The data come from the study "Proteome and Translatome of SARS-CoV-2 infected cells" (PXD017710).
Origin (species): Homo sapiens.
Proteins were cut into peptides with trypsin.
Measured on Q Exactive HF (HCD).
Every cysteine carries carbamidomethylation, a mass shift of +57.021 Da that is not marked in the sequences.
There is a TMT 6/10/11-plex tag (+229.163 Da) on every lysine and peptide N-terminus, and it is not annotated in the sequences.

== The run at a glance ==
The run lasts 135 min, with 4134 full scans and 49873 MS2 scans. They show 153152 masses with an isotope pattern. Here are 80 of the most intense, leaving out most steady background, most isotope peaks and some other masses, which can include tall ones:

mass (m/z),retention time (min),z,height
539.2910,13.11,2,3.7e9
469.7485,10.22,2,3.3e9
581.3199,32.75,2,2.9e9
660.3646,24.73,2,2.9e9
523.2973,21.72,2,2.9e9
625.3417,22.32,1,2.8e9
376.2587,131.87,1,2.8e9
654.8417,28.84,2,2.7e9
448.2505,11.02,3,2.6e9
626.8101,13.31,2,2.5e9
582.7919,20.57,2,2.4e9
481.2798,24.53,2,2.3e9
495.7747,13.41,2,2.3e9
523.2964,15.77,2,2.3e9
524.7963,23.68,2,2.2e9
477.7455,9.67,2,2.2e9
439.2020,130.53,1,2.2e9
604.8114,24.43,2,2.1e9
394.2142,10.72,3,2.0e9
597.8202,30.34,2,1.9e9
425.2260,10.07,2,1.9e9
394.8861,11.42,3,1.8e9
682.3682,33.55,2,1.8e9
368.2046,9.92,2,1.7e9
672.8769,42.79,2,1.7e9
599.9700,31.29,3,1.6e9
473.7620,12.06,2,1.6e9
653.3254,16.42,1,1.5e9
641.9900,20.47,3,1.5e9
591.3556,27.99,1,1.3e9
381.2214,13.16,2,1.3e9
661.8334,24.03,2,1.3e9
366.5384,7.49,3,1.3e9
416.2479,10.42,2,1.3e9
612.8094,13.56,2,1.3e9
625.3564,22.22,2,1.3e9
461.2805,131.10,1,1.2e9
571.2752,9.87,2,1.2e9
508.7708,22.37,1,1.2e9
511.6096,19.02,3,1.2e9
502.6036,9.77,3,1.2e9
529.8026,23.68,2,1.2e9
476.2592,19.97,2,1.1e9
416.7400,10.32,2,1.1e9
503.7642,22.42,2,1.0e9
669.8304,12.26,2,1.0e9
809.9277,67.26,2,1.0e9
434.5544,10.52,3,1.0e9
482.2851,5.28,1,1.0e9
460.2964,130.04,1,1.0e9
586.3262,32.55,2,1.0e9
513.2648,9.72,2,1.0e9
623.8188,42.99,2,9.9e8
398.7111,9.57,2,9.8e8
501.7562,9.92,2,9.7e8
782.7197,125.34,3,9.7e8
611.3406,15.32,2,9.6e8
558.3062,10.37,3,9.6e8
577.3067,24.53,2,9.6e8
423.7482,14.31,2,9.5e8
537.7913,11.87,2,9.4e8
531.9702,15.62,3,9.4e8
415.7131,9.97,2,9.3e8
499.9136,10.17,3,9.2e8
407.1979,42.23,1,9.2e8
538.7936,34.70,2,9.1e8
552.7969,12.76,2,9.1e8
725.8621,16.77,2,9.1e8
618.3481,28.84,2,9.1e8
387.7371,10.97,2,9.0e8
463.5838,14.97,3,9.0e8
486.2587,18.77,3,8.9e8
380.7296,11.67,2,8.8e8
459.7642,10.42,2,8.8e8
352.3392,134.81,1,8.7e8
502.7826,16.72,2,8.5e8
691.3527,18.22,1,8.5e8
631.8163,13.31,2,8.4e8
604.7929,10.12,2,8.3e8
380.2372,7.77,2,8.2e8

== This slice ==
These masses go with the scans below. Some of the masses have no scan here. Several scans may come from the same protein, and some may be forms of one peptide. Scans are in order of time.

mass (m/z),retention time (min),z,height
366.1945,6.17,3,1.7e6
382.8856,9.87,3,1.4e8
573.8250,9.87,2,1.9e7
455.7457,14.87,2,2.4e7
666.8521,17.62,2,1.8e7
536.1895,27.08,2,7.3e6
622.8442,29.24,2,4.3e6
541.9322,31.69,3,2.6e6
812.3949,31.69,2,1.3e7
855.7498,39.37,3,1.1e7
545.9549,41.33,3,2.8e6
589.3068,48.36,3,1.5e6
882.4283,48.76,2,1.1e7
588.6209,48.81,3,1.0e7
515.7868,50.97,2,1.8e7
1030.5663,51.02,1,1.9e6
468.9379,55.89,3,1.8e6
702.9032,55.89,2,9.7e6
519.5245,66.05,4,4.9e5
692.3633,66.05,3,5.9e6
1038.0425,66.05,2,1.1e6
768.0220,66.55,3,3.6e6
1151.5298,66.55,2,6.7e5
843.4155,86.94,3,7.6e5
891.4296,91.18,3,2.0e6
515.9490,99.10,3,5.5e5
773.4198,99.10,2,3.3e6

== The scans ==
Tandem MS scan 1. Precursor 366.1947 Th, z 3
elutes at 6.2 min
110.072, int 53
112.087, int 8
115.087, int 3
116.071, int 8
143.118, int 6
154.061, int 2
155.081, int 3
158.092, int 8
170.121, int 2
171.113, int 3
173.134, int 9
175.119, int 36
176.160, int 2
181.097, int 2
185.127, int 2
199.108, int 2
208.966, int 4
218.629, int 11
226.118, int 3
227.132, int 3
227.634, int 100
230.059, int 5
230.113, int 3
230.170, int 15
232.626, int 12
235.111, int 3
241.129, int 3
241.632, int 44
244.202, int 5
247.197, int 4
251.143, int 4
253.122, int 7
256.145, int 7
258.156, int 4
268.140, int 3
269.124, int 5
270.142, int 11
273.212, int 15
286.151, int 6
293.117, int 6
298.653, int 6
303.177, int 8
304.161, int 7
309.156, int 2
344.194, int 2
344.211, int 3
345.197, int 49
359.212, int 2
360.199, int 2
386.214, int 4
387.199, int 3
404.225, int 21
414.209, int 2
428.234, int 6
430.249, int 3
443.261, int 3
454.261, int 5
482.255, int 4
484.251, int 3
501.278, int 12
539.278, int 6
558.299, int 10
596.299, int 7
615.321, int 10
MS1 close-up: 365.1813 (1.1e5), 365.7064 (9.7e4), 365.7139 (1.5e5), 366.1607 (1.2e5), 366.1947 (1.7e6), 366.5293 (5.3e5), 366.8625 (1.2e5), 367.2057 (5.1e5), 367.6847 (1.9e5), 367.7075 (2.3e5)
Leading candidate: DHGGPTQR (0.99)
Source protein: Regulation of nuclear pre-mRNA domain-containing protein 2 (RPRD2, Q5VT52)
Fragment annotation: H immonium = 110.072, R-NH3 immonium = 112.087, internal GP = 155.081, y1-NH3+ = 158.092, internal PT-CO = 171.113, y1+ = 175.119, internal PT-H2O = 181.097, internal PT = 199.108, internal TQ = 230.113, intact tag = 230.170, b2-H2O++ = 232.626, b2++ = 241.632, y4++ = 251.143, b3++ = 270.142, y2-NH3+ = 286.151, b4++ = 298.653, y2+ = 303.177, b1+ = 345.197, y3-H2O+ = 386.214, y3-NH3+ = 387.199, y3+ = 404.225, a2+ = 454.261, b2+ = 482.255, y4-NH3+ = 484.251, y4+ = 501.278, b3+ = 539.278, y5+ = 558.299, b4+ = 596.299, y6+ = 615.321

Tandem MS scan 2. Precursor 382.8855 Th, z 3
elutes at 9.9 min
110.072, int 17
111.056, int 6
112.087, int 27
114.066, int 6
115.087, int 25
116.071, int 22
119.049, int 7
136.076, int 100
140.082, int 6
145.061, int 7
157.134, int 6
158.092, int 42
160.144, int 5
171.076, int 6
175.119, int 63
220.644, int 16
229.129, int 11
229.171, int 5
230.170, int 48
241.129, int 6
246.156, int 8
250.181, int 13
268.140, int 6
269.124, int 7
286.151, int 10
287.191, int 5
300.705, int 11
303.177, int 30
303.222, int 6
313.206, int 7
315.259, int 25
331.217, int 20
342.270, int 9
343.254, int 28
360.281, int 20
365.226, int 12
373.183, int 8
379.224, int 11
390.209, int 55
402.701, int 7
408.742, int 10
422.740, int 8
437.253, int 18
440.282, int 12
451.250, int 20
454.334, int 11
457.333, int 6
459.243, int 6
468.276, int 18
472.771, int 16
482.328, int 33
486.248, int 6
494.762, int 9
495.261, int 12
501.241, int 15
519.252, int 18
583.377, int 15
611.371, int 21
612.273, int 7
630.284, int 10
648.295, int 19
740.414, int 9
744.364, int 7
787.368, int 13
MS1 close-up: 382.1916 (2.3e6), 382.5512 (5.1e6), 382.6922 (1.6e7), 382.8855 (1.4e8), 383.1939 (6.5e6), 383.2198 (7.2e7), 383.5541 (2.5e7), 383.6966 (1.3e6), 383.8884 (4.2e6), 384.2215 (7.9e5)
Leading candidate: IREESGAR (0.99)
Source protein: Poly(rC)-binding protein 1 (PCBP1, Q15365)
Fragment annotation: R-NH3 immonium = 112.087, internal SG = 145.061, y1-NH3+ = 158.092, y1+ = 175.119, y2-NH3+ = 229.129, intact tag = 230.170, y2+ = 246.156, b2++ = 250.181, y3-NH3+ = 286.151, y3+ = 303.177, a1+ = 315.259, b1+ = 343.254, y4-NH3+ = 373.183, b4++ = 379.224, y4+ = 390.209, y7++ = 402.701, b5++ = 422.740, b6++ = 451.250, b2-NH3+ = 482.328, y5-H2O+ = 501.241, y5+ = 519.252, b3-NH3+ = 611.371, y6-H2O+ = 630.284, y6+ = 648.295, b4-NH3+ = 740.414, y7-NH3+ = 787.368

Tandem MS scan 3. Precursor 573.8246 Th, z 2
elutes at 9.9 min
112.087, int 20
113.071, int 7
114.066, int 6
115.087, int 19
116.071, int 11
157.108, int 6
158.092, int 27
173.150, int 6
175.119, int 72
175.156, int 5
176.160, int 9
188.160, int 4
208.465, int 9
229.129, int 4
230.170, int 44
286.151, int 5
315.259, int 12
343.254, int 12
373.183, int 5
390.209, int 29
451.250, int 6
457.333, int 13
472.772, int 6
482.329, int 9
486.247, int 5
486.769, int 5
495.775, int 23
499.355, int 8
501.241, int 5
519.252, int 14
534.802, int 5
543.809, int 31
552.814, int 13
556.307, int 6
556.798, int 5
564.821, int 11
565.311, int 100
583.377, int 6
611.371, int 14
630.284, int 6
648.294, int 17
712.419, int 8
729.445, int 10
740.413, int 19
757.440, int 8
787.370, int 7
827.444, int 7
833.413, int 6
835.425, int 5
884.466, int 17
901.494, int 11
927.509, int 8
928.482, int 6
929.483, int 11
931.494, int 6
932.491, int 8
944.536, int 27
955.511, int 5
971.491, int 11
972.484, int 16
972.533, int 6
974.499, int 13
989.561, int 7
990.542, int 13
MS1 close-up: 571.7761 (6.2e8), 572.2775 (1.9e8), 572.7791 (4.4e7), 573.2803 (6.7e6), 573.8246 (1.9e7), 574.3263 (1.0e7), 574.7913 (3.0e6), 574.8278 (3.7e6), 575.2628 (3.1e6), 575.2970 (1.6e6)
Same neutral mass as scan 2, in a different charge state and at about the same time. Recurring here: that scan's b1+, b6++, y1+, y4+, y5+ and y6+.
Leading candidate: IREESGAR (0.99)
Source protein: Poly(rC)-binding protein 1 (PCBP1, Q15365)
Fragment annotation: R-NH3 immonium = 112.087, y1-H2O+ = 157.108, y1-NH3+ = 158.092, y1+ = 175.119, y2-NH3+ = 229.129, intact tag = 230.170, y3-NH3+ = 286.151, a1+ = 315.259, b1+ = 343.254, y4-NH3+ = 373.183, y4+ = 390.209, b6++ = 451.250, b2-NH3+ = 482.329, b7++ = 486.769, b2+ = 499.355, y5-H2O+ = 501.241, y5+ = 519.252, precursor-H2O++ = 564.821, precursor-NH3++ = 565.311, b3-NH3+ = 611.371, y6-H2O+ = 630.284, y6+ = 648.294, a4+ = 729.445, b4-NH3+ = 740.413, b4+ = 757.440, y7-NH3+ = 787.370, b5-NH3+ = 827.444, b6-NH3+ = 884.466, b6+ = 901.494, a7+ = 944.536, b7-NH3+ = 955.511, b7+ = 972.533

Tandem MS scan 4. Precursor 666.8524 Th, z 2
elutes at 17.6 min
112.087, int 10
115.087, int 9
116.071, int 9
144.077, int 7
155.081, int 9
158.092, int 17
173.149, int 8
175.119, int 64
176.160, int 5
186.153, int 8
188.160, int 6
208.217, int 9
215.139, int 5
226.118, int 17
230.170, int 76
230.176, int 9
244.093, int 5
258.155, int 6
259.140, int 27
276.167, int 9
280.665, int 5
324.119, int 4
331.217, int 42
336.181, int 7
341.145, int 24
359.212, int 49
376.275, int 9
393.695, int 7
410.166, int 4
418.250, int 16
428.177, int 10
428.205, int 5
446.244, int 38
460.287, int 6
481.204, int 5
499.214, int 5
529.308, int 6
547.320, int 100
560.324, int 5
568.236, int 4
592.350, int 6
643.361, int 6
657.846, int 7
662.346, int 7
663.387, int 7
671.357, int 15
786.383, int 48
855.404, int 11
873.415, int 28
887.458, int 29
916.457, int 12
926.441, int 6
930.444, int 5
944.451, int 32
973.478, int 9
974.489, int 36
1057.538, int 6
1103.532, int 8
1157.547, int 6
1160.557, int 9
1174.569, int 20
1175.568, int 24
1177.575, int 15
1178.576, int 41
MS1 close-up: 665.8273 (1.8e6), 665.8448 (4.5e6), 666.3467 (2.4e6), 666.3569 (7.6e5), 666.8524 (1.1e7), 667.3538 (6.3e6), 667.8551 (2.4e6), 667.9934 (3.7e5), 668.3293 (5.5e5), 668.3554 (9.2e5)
Leading candidate: ESPQDSAITR (0.99)
Source protein: Rab GTPase-activating protein 1 (RABGAP1, Q9Y3P9)
Fragment annotation: R-NH3 immonium = 112.087, y1-NH3+ = 158.092, y1+ = 175.119, internal IT = 215.139, internal PQ = 226.118, intact tag = 230.170, internal QD = 244.093, y2-H2O+ = 258.155, y2-NH3+ = 259.140, y2+ = 276.167, a1+ = 331.217, internal PQD = 341.145, b1+ = 359.212, a2+ = 418.250, internal SPQD = 428.177, b2+ = 446.244, y4+ = 460.287, internal PQDSA = 499.214, y5-H2O+ = 529.308, y5+ = 547.320, a4+ = 643.361, precursor-H2O++ = 657.846, y6+ = 662.346, b4+ = 671.357, b5+ = 786.383, b6-H2O+ = 855.404, b6+ = 873.415, y8+ = 887.458, a7+ = 916.457, b7-H2O+ = 926.441, b7+ = 944.451, y9+ = 974.489, b8+ = 1057.538

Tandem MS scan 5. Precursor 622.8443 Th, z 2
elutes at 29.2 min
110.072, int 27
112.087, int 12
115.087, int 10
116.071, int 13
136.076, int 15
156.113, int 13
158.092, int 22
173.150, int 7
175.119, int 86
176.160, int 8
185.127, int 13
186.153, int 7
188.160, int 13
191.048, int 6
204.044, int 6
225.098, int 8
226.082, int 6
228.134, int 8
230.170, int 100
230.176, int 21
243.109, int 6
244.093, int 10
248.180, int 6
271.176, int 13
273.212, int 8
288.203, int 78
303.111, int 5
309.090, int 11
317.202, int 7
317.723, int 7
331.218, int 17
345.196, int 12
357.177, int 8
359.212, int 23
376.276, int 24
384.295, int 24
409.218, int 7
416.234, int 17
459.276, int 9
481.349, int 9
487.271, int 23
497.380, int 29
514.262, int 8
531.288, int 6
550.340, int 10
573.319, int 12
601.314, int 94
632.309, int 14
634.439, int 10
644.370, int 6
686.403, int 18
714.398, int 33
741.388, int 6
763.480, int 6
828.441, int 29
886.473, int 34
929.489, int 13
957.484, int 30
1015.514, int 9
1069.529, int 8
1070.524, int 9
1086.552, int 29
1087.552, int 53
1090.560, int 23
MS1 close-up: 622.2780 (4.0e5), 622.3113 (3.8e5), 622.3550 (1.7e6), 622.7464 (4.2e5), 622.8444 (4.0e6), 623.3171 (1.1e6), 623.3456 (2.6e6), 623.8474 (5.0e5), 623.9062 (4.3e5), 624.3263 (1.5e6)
Leading candidate: Q[Deamidated]GANINEIR (0.99)
Source protein: Poly(rC)-binding protein 1 (PCBP1, Q15365)
Fragment annotation: R-NH3 immonium = 112.087, y1-NH3+ = 158.092, y1+ = 175.119, internal NE-H2O = 226.082, internal NI = 228.134, intact tag = 230.170, internal GAN = 243.109, internal NE = 244.093, y2-NH3+ = 271.176, y2+ = 288.203, a1+ = 331.218, internal INE = 357.177, b1+ = 359.212, b2+ = 416.234, a3+ = 459.276, b3+ = 487.271, y4-NH3+ = 514.262, y4+ = 531.288, a4+ = 573.319, b4+ = 601.314, y5+ = 644.370, a5+ = 686.403, b5+ = 714.398, y6-NH3+ = 741.388, b6+ = 828.441, y8+ = 886.473, a7+ = 929.489, b7+ = 957.484

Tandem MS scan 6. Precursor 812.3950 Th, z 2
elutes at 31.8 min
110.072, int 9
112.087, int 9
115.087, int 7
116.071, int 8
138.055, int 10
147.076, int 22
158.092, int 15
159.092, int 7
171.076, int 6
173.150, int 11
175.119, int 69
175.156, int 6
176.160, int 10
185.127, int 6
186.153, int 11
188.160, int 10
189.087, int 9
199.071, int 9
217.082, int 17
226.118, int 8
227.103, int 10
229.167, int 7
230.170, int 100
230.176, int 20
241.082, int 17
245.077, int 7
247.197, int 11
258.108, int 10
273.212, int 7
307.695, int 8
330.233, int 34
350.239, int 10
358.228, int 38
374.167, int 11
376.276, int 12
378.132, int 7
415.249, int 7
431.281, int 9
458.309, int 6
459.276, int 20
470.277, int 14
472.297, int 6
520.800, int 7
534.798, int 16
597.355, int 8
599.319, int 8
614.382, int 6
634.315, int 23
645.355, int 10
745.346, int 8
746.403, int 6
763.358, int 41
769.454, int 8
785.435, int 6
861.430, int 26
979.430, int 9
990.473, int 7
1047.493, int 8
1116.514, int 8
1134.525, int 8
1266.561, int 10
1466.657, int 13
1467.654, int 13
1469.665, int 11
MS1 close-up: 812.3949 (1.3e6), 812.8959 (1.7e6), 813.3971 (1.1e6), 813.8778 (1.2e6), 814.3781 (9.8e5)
Leading candidate: QTWTDEGSVSER (0.99)
Source protein: Endoplasmic reticulum aminopeptidase 1 (ERAP1, Q9NZ08)
Fragment annotation: R-NH3 immonium = 112.087, y1-NH3+ = 158.092, W immonium = 159.092, y1+ = 175.119, internal TD-CO = 189.087, internal TD-H2O = 199.071, internal TD = 217.082, intact tag = 230.170, internal DE = 245.077, a1+ = 330.233, b1+ = 358.228, y3-NH3+ = 374.167, a2+ = 431.281, b2+ = 459.276, y6+ = 634.315, b3+ = 645.355, y7-H2O+ = 745.346, b4+ = 746.403, y7+ = 763.358, b5+ = 861.430, y9+ = 979.430, b6+ = 990.473, b7+ = 1047.493, b8-H2O+ = 1116.514, b8+ = 1134.525, y11+ = 1266.561

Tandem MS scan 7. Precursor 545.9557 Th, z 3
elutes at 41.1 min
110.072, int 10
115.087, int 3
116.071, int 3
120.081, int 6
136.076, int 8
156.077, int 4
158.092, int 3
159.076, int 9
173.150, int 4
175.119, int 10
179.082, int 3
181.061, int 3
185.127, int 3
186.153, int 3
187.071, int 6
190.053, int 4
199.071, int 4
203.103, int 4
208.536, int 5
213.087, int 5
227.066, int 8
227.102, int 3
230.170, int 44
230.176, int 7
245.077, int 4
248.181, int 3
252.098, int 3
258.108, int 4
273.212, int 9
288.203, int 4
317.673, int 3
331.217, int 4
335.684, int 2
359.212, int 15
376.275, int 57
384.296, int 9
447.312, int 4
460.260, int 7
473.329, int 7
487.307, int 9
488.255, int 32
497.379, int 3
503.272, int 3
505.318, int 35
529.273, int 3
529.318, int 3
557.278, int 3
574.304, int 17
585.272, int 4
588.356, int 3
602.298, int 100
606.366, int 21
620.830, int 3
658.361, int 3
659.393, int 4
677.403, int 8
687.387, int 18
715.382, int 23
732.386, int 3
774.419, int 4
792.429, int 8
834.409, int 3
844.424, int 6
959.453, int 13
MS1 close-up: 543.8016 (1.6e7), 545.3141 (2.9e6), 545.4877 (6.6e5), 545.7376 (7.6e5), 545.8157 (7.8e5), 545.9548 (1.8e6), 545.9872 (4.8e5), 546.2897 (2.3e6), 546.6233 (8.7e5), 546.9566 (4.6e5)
Leading candidate: EENIEDATEK (0.99)
Source protein: High mobility group nucleosome-binding domain-containing protein 5 (HMGN5, P82970)
Fragment annotation: internal DA-CO = 159.076, internal DA = 187.071, internal ED-H2O = 227.066, intact tag = 230.170, internal ED = 245.077, a1+ = 331.217, b1+ = 359.212, y1+ = 376.275, a2+ = 460.260, y2-H2O+ = 487.307, b2+ = 488.255, y2+ = 505.318, a3+ = 574.304, b3-NH3+ = 585.272, y3-H2O+ = 588.356, b3+ = 602.298, y3+ = 606.366, y4-H2O+ = 659.393, y4+ = 677.403, a4+ = 687.387, b4+ = 715.382, y5-H2O+ = 774.419, y5+ = 792.429, b5+ = 844.424, b6+ = 959.453

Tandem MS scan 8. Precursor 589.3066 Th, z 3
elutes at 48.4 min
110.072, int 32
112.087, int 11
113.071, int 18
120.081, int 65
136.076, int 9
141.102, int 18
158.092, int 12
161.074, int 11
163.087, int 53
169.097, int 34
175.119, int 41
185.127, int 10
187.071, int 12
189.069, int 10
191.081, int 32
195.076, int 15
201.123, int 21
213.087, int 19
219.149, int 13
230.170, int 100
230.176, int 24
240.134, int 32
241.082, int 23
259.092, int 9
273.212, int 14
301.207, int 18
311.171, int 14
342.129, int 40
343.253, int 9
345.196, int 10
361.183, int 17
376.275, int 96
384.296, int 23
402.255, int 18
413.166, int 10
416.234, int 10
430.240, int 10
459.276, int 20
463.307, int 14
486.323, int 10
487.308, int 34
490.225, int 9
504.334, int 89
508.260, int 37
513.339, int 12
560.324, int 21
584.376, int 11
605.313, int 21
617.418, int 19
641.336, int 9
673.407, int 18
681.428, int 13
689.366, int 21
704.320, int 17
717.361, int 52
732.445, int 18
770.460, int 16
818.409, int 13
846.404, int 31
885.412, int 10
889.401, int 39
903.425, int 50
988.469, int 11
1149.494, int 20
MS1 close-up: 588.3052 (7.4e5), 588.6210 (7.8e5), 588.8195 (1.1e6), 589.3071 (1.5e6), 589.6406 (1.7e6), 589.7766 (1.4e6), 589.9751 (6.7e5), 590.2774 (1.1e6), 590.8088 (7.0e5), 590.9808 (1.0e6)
Leading candidate: ATGEEEGMDIQK (0.99)
Source protein: Protein LTV1 homolog (LTV1, Q96GA3)
Fragment annotation: intact tag = 230.170, a1+ = 273.212, b1+ = 301.207, y1+ = 376.275, b2+ = 402.255, b3+ = 459.276, y2-H2O+ = 486.323, y2-NH3+ = 487.308, y2+ = 504.334, y3+ = 617.418, a5+ = 689.366, b5+ = 717.361, y4+ = 732.445, a6+ = 818.409, b6+ = 846.404, b7-H2O+ = 885.412, b7+ = 903.425, b9+ = 1149.494

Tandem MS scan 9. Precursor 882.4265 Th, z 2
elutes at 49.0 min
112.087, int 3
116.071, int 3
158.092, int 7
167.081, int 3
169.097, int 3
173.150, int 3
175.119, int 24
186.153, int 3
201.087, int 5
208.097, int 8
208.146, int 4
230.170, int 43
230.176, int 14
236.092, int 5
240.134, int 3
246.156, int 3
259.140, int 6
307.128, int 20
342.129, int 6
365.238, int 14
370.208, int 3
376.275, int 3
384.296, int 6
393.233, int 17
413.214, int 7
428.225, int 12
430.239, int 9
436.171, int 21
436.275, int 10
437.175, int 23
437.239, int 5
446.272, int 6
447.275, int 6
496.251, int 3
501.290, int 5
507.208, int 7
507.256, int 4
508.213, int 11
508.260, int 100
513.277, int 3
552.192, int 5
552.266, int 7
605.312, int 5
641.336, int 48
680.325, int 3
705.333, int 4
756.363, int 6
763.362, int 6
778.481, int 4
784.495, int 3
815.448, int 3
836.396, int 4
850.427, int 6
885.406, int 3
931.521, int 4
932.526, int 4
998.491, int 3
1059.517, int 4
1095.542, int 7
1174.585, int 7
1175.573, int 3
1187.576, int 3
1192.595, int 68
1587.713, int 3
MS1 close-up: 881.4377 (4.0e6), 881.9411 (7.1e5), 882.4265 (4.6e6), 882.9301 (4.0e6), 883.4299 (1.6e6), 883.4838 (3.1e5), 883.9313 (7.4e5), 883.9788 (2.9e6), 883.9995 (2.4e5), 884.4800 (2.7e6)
Leading candidate: YDPPLEDGAM[Oxidation]PSAR (0.99)
Source protein: F-actin-capping protein subunit beta (CAPZB, P47756)
Fragment annotation: R-NH3 immonium = 112.087, y1-NH3+ = 158.092, y1+ = 175.119, intact tag = 230.170, y2+ = 246.156, a1+ = 365.238, b1+ = 393.233, y4-NH3+ = 413.214, y4+ = 430.239, internal PPLE = 437.239, b2+ = 508.260, y5-CH4SO+ = 513.277, internal PPLED = 552.266, b3+ = 605.312, y7-CH4SO+ = 641.336, y7+ = 705.333, y8-CH4SO+ = 756.363, b5+ = 815.448, precursor-CH4SO++ = 850.427, y9-CH4SO+ = 885.406, y10-CH4SO+ = 998.491, b7+ = 1059.517, y11-CH4SO+ = 1095.542, b9+ = 1187.576, y12-CH4SO+ = 1192.595

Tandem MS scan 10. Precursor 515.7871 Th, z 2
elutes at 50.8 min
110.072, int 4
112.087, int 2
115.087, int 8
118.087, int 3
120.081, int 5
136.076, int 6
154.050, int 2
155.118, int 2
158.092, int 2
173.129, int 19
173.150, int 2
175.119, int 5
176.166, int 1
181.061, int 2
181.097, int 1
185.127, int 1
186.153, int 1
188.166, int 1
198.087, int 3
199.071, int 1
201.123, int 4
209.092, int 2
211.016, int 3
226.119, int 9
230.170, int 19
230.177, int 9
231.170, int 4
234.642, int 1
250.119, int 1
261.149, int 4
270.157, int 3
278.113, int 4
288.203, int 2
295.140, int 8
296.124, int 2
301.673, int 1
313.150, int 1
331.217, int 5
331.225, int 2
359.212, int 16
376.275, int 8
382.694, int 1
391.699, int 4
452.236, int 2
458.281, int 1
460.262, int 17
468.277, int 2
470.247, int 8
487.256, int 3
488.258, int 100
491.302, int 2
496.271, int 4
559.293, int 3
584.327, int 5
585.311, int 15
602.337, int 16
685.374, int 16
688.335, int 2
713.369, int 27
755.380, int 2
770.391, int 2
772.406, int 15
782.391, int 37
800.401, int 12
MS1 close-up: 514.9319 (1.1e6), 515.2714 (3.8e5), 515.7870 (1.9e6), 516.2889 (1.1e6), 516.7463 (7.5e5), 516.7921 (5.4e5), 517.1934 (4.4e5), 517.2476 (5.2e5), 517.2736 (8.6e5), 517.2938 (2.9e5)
Leading candidate: EEPQSIV (0.98)
Source protein: High mobility group nucleosome-binding domain-containing protein 5 (HMGN5, P82970) (or a close relative)
Fragment annotation: y1+ = 118.087, internal SI-CO = 173.129, internal SI = 201.123, internal PQ = 226.119, intact tag = 230.170, y2+ = 231.170, internal PQS-H2O = 295.140, internal PQS = 313.150, a1+ = 331.217, b1+ = 359.212, a2+ = 460.262, b2-H2O+ = 470.247, b2+ = 488.258, b3+ = 585.311, a4+ = 685.374, b4+ = 713.369, a5+ = 772.406, b5-H2O+ = 782.391, b5+ = 800.401

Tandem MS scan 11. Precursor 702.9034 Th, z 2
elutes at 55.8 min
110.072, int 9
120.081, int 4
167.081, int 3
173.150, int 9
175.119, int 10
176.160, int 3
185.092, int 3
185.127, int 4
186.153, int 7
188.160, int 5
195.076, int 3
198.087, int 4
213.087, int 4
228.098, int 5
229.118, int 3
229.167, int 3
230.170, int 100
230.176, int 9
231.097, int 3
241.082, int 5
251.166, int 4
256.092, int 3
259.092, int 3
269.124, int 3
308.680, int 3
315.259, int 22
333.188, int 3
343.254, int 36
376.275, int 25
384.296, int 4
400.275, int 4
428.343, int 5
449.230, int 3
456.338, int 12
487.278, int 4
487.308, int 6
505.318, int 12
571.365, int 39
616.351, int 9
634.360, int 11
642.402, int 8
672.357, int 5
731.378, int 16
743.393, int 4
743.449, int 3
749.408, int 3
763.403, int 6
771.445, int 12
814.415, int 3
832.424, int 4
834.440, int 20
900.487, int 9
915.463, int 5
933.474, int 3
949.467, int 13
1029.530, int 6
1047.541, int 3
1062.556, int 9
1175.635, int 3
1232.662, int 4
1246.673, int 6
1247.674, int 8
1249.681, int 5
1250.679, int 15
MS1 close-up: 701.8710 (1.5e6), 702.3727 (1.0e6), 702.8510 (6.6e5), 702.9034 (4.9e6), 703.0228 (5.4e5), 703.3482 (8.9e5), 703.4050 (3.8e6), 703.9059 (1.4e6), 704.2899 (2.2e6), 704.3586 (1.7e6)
Leading candidate: LIDAEEEK (0.99)
Source protein: Rab GTPase-activating protein 1 (RABGAP1, Q9Y3P9)
Fragment annotation: internal ID = 229.118, intact tag = 230.170, internal EE-CO = 231.097, internal EE-H2O = 241.082, internal EE = 259.092, a1+ = 315.259, b1+ = 343.254, y1+ = 376.275, a2+ = 428.343, b2+ = 456.338, y2-H2O+ = 487.308, y2+ = 505.318, b3+ = 571.365, y3-H2O+ = 616.351, y3+ = 634.360, b4+ = 642.402, a5+ = 743.449, y4+ = 763.403, b5+ = 771.445, y5+ = 834.440, b6+ = 900.487, y6+ = 949.467, b7+ = 1029.530, y7+ = 1062.556

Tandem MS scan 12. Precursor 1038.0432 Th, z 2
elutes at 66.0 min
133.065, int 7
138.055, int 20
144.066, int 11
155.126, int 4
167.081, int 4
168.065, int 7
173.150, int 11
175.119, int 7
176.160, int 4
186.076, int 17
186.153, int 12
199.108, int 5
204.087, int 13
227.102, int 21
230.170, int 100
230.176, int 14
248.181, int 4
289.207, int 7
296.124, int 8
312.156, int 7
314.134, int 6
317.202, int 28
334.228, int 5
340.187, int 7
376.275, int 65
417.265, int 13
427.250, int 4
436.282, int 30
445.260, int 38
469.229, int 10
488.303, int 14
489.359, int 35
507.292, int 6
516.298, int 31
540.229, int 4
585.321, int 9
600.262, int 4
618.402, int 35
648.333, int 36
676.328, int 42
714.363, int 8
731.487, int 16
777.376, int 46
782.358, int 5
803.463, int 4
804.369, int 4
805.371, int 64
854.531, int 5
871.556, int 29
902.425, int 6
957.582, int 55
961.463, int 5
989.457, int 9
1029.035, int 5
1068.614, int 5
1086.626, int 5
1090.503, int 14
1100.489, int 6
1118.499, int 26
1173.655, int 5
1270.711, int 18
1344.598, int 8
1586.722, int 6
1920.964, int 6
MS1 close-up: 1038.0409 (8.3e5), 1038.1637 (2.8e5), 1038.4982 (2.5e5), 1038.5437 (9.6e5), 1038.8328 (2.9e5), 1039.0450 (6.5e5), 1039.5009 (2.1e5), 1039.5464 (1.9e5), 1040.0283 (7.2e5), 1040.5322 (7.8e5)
Leading candidate: SQACEPSEPEIEIK (0.99)
Source protein: DNA (cytosine-5)-methyltransferase 1 (DNMT1, P26358)
Fragment annotation: internal EP-CO = 199.108, internal EP = 227.102, intact tag = 230.170, a1+ = 289.207, internal EPS-H2O = 296.124, internal EPS = 314.134, b1+ = 317.202, internal PEI = 340.187, y1+ = 376.275, a2+ = 417.265, b2-H2O+ = 427.250, b2+ = 445.260, internal EPEI = 469.229, a3+ = 488.303, y2+ = 489.359, b3+ = 516.298, internal PSEPE = 540.229, y3+ = 618.402, a4+ = 648.333, b4+ = 676.328, y4+ = 731.487, a5+ = 777.376, b5+ = 805.371, b6+ = 902.425, y6+ = 957.582, a7+ = 961.463, b7+ = 989.457, precursor-H2O++ = 1029.035, y7-H2O+ = 1068.614, y7+ = 1086.626, a8+ = 1090.503, b8-H2O+ = 1100.489, b8+ = 1118.499, y8+ = 1173.655, y9+ = 1270.711, b10+ = 1344.598, b12+ = 1586.722

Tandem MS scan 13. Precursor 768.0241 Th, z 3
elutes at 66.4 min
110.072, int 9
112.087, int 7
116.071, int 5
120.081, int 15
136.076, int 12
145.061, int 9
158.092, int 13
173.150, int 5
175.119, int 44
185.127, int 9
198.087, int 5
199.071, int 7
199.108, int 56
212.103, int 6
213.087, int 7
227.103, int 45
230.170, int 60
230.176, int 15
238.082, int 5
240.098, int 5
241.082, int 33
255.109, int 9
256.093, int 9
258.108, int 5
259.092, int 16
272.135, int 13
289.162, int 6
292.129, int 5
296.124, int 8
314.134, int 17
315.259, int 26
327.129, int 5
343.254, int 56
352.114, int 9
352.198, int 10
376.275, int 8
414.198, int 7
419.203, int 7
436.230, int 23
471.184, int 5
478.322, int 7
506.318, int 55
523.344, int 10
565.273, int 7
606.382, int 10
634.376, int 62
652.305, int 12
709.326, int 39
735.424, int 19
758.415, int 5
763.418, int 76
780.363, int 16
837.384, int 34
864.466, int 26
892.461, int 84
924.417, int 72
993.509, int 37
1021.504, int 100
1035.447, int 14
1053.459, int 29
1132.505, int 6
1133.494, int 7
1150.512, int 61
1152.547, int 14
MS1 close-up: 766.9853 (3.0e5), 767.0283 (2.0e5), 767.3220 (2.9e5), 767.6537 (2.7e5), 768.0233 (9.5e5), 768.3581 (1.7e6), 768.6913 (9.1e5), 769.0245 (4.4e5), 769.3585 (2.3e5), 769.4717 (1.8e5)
Leading candidate: IYQEEEMPESGAGSEFNR (0.99)
Source protein: General transcription factor IIF subunit 1 (GTF2F1, P35269)
Fragment annotation: R-NH3 immonium = 112.087, F immonium = 120.081, Y immonium = 136.076, internal SG = 145.061, y1-NH3+ = 158.092, y1+ = 175.119, internal PE-CO = 199.108, internal PE = 227.103, intact tag = 230.170, internal QE-H2O = 240.098, internal EE-H2O = 241.082, internal QE = 258.108, internal EE = 259.092, y2-NH3+ = 272.135, y2+ = 289.162, internal YQ = 292.129, internal PES-H2O = 296.124, internal PES = 314.134, a1+ = 315.259, b1+ = 343.254, y3+ = 436.230, a2+ = 478.322, b2+ = 506.318, y4+ = 565.273, a3+ = 606.382, b3+ = 634.376, y5+ = 652.305, y6+ = 709.326, a4+ = 735.424, b4+ = 763.418, y7+ = 780.363, y8+ = 837.384, a5+ = 864.466, b5+ = 892.461, y9+ = 924.417, a6+ = 993.509, b6+ = 1021.504, y10-H2O+ = 1035.447, y10+ = 1053.459, y11-H2O+ = 1132.505, y11-NH3+ = 1133.494, y11+ = 1150.512, b7+ = 1152.547

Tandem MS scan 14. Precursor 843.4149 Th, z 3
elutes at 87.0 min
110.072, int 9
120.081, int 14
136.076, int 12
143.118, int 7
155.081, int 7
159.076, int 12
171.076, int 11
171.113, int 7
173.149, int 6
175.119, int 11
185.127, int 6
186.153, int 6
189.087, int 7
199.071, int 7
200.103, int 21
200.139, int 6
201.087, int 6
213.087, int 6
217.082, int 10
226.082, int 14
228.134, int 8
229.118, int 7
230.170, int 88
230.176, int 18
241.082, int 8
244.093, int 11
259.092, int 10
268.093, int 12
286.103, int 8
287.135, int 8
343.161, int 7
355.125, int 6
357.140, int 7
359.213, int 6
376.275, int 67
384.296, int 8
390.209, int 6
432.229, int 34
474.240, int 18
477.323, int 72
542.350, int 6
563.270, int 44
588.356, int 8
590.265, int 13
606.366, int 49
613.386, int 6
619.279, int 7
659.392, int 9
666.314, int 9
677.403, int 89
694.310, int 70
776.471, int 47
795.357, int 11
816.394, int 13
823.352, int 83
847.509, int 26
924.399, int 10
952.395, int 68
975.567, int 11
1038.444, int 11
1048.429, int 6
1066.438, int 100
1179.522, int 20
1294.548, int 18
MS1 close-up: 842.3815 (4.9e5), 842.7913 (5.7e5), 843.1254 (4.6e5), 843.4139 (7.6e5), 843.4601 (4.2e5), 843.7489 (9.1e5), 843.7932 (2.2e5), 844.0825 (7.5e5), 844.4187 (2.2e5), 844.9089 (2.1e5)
Leading candidate: SDMMEENIDTSAQAVAETK (0.99)
Source protein: High mobility group nucleosome-binding domain-containing protein 5 (HMGN5, P82970)
Fragment annotation: internal AV-CO = 143.118, internal SA = 159.076, internal TS-H2O = 171.076, internal AV = 171.113, internal TS = 189.087, internal DT-H2O = 199.071, internal AQ = 200.103, internal NI-CO = 200.139, internal AE = 201.087, internal DT = 217.082, internal EN-H2O = 226.082, internal NI = 228.134, internal ID = 229.118, intact tag = 230.170, internal EE-H2O = 241.082, internal EN = 244.093, internal EE = 259.092, internal SAQ = 287.135, internal NID = 343.161, y1+ = 376.275, b2+ = 432.229, y2+ = 477.323, b3+ = 563.270, y3-H2O+ = 588.356, y3+ = 606.366, y4-H2O+ = 659.392, a4+ = 666.314, y4+ = 677.403, b4+ = 694.310, y5+ = 776.471, a5+ = 795.357, b5+ = 823.352, y6+ = 847.509, a6+ = 924.399, b6+ = 952.395, y7+ = 975.567, a7+ = 1038.444, b7-H2O+ = 1048.429, b7+ = 1066.438, b8+ = 1179.522, b9+ = 1294.548

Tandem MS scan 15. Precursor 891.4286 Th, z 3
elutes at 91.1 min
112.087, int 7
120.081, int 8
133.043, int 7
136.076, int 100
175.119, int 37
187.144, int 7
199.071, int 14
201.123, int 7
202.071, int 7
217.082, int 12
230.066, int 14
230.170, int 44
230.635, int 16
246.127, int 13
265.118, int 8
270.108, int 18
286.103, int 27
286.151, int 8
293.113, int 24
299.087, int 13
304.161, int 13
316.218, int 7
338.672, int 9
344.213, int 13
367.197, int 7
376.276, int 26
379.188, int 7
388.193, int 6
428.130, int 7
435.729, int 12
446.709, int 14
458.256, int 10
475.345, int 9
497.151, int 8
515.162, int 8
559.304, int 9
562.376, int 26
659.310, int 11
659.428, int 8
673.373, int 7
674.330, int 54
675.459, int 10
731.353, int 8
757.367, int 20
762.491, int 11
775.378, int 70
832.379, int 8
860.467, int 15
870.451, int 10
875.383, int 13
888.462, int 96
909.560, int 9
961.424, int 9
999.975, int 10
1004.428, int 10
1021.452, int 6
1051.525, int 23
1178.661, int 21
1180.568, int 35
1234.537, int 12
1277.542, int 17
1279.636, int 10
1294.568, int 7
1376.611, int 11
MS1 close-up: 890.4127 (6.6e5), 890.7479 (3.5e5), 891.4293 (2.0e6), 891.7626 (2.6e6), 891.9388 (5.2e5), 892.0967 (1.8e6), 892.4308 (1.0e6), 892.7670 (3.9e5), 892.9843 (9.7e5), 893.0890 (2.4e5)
Leading candidate: NNTDTLYEVVCLESESERER (0.99)
Source protein: Rab GTPase-activating protein 1 (RABGAP1, Q9Y3P9)
Fragment annotation: R-NH3 immonium = 112.087, C(cam) immonium = 133.043, Y immonium = 136.076, y1+ = 175.119, internal TD-H2O = 199.071, internal TD = 217.082, intact tag = 230.170, y3++ = 230.635, internal YE-CO = 265.118, y2-H2O+ = 286.151, internal YE = 293.113, y2+ = 304.161, a1+ = 316.218, y5++ = 338.672, b1+ = 344.213, y7++ = 446.709, b2+ = 458.256, b3+ = 559.304, y5-NH3+ = 659.310, b4+ = 674.330, b5-H2O+ = 757.367, b5+ = 775.378, a6+ = 860.467, b6-H2O+ = 870.451, y7-NH3+ = 875.383, b6+ = 888.462, y16++ = 999.975, y8-NH3+ = 1004.428, y8+ = 1021.452, b7+ = 1051.525, b8+ = 1180.568, y10-NH3+ = 1277.542, b9+ = 1279.636, y10+ = 1294.568, y11-NH3+ = 1376.611

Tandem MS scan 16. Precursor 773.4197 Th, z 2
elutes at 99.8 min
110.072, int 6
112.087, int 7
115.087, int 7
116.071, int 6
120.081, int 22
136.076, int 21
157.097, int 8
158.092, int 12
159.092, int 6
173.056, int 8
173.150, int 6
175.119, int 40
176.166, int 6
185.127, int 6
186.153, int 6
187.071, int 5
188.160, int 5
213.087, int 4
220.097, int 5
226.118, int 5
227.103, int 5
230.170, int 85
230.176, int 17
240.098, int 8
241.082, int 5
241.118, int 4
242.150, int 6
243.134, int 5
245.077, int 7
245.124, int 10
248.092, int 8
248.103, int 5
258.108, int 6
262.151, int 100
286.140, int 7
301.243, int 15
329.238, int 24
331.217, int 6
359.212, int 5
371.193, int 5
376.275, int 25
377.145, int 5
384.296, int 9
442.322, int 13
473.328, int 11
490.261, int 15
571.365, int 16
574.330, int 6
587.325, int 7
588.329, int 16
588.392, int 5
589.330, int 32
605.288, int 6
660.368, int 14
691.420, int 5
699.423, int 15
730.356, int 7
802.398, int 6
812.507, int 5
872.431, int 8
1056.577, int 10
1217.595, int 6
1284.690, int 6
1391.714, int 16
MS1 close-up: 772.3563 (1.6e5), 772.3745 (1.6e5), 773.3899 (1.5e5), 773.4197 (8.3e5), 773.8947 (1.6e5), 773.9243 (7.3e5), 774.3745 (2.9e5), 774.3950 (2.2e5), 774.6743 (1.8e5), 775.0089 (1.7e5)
Leading candidate: VLEQLEDLDSR (0.99)
Source protein: DNA (cytosine-5)-methyltransferase 1 (DNMT1, P26358)
Fragment annotation: R-NH3 immonium = 112.087, y1-NH3+ = 158.092, y1+ = 175.119, intact tag = 230.170, y2-NH3+ = 245.124, y2+ = 262.151, a1+ = 301.243, b1+ = 329.238, internal LEQ = 371.193, b2+ = 442.322, y4+ = 490.261, b3+ = 571.365, y5+ = 605.288, b4+ = 699.423, b5+ = 812.507, b7+ = 1056.577, y10+ = 1217.595, b9+ = 1284.690

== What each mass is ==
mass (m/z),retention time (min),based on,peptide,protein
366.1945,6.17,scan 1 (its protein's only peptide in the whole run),DHGGPTQR,RPRD2 (rests on one peptide)
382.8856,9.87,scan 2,IREESGAR,PCBP1
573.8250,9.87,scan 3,IREESGAR,PCBP1
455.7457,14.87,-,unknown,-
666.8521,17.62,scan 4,ESPQDSAITR,RABGAP1
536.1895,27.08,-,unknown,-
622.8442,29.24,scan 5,Q[Deamidated]GANINEIR,PCBP1
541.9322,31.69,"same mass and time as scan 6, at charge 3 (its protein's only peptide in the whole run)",QTWTDEGSVSER,ERAP1 (rests on one peptide)
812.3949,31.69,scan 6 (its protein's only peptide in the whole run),QTWTDEGSVSER,ERAP1 (rests on one peptide)
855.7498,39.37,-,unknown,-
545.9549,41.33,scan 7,EENIEDATEK,HMGN5
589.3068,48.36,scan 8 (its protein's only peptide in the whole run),ATGEEEGMDIQK,LTV1 (rests on one peptide)
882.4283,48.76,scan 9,YDPPLEDGAM[Oxidation]PSAR,CAPZB
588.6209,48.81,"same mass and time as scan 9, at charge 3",YDPPLEDGAM[Oxidation]PSAR,CAPZB
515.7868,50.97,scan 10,EEPQSIV,HMGN5 (or a close relative)
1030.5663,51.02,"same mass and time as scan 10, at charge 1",EEPQSIV,HMGN5 (or a close relative)
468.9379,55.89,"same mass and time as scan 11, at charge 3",LIDAEEEK,RABGAP1
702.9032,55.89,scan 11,LIDAEEEK,RABGAP1
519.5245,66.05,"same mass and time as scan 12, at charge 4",SQACEPSEPEIEIK,DNMT1
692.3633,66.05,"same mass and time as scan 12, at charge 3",SQACEPSEPEIEIK,DNMT1
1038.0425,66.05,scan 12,SQACEPSEPEIEIK,DNMT1
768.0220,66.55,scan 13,IYQEEEMPESGAGSEFNR,GTF2F1
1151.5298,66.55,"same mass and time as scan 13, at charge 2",IYQEEEMPESGAGSEFNR,GTF2F1
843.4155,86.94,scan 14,SDMMEENIDTSAQAVAETK,HMGN5
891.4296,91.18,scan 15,NNTDTLYEVVCLESESERER,RABGAP1
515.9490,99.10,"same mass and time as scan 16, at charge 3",VLEQLEDLDSR,DNMT1
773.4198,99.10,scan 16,VLEQLEDLDSR,DNMT1

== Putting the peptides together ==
- Scans 2, 3 and 5: 2 peptides of Poly(rC)-binding protein 1 (PCBP1, Q15365). These scans cover residues 39-46 and 298-306 of its 356 residues.
- Scans 4, 11 and 15: 3 peptides of Rab GTPase-activating protein 1 (RABGAP1, Q9Y3P9). These scans cover residues 466-485, 599-608 and 895-902 of its 1069 residues.
- Scans 7, 10 and 14: 3 peptides of High mobility group nucleosome-binding domain-containing protein 5 (HMGN5, P82970). These scans cover residues 49-67, 102-111 and 276-282 of its 282 residues. 1 of the peptides could also come from a close relative.
- Scans 12 and 16: 2 peptides of DNA (cytosine-5)-methyltransferase 1 (DNMT1, P26358). These scans cover residues 910-920 and 1122-1135 of its 1616 residues.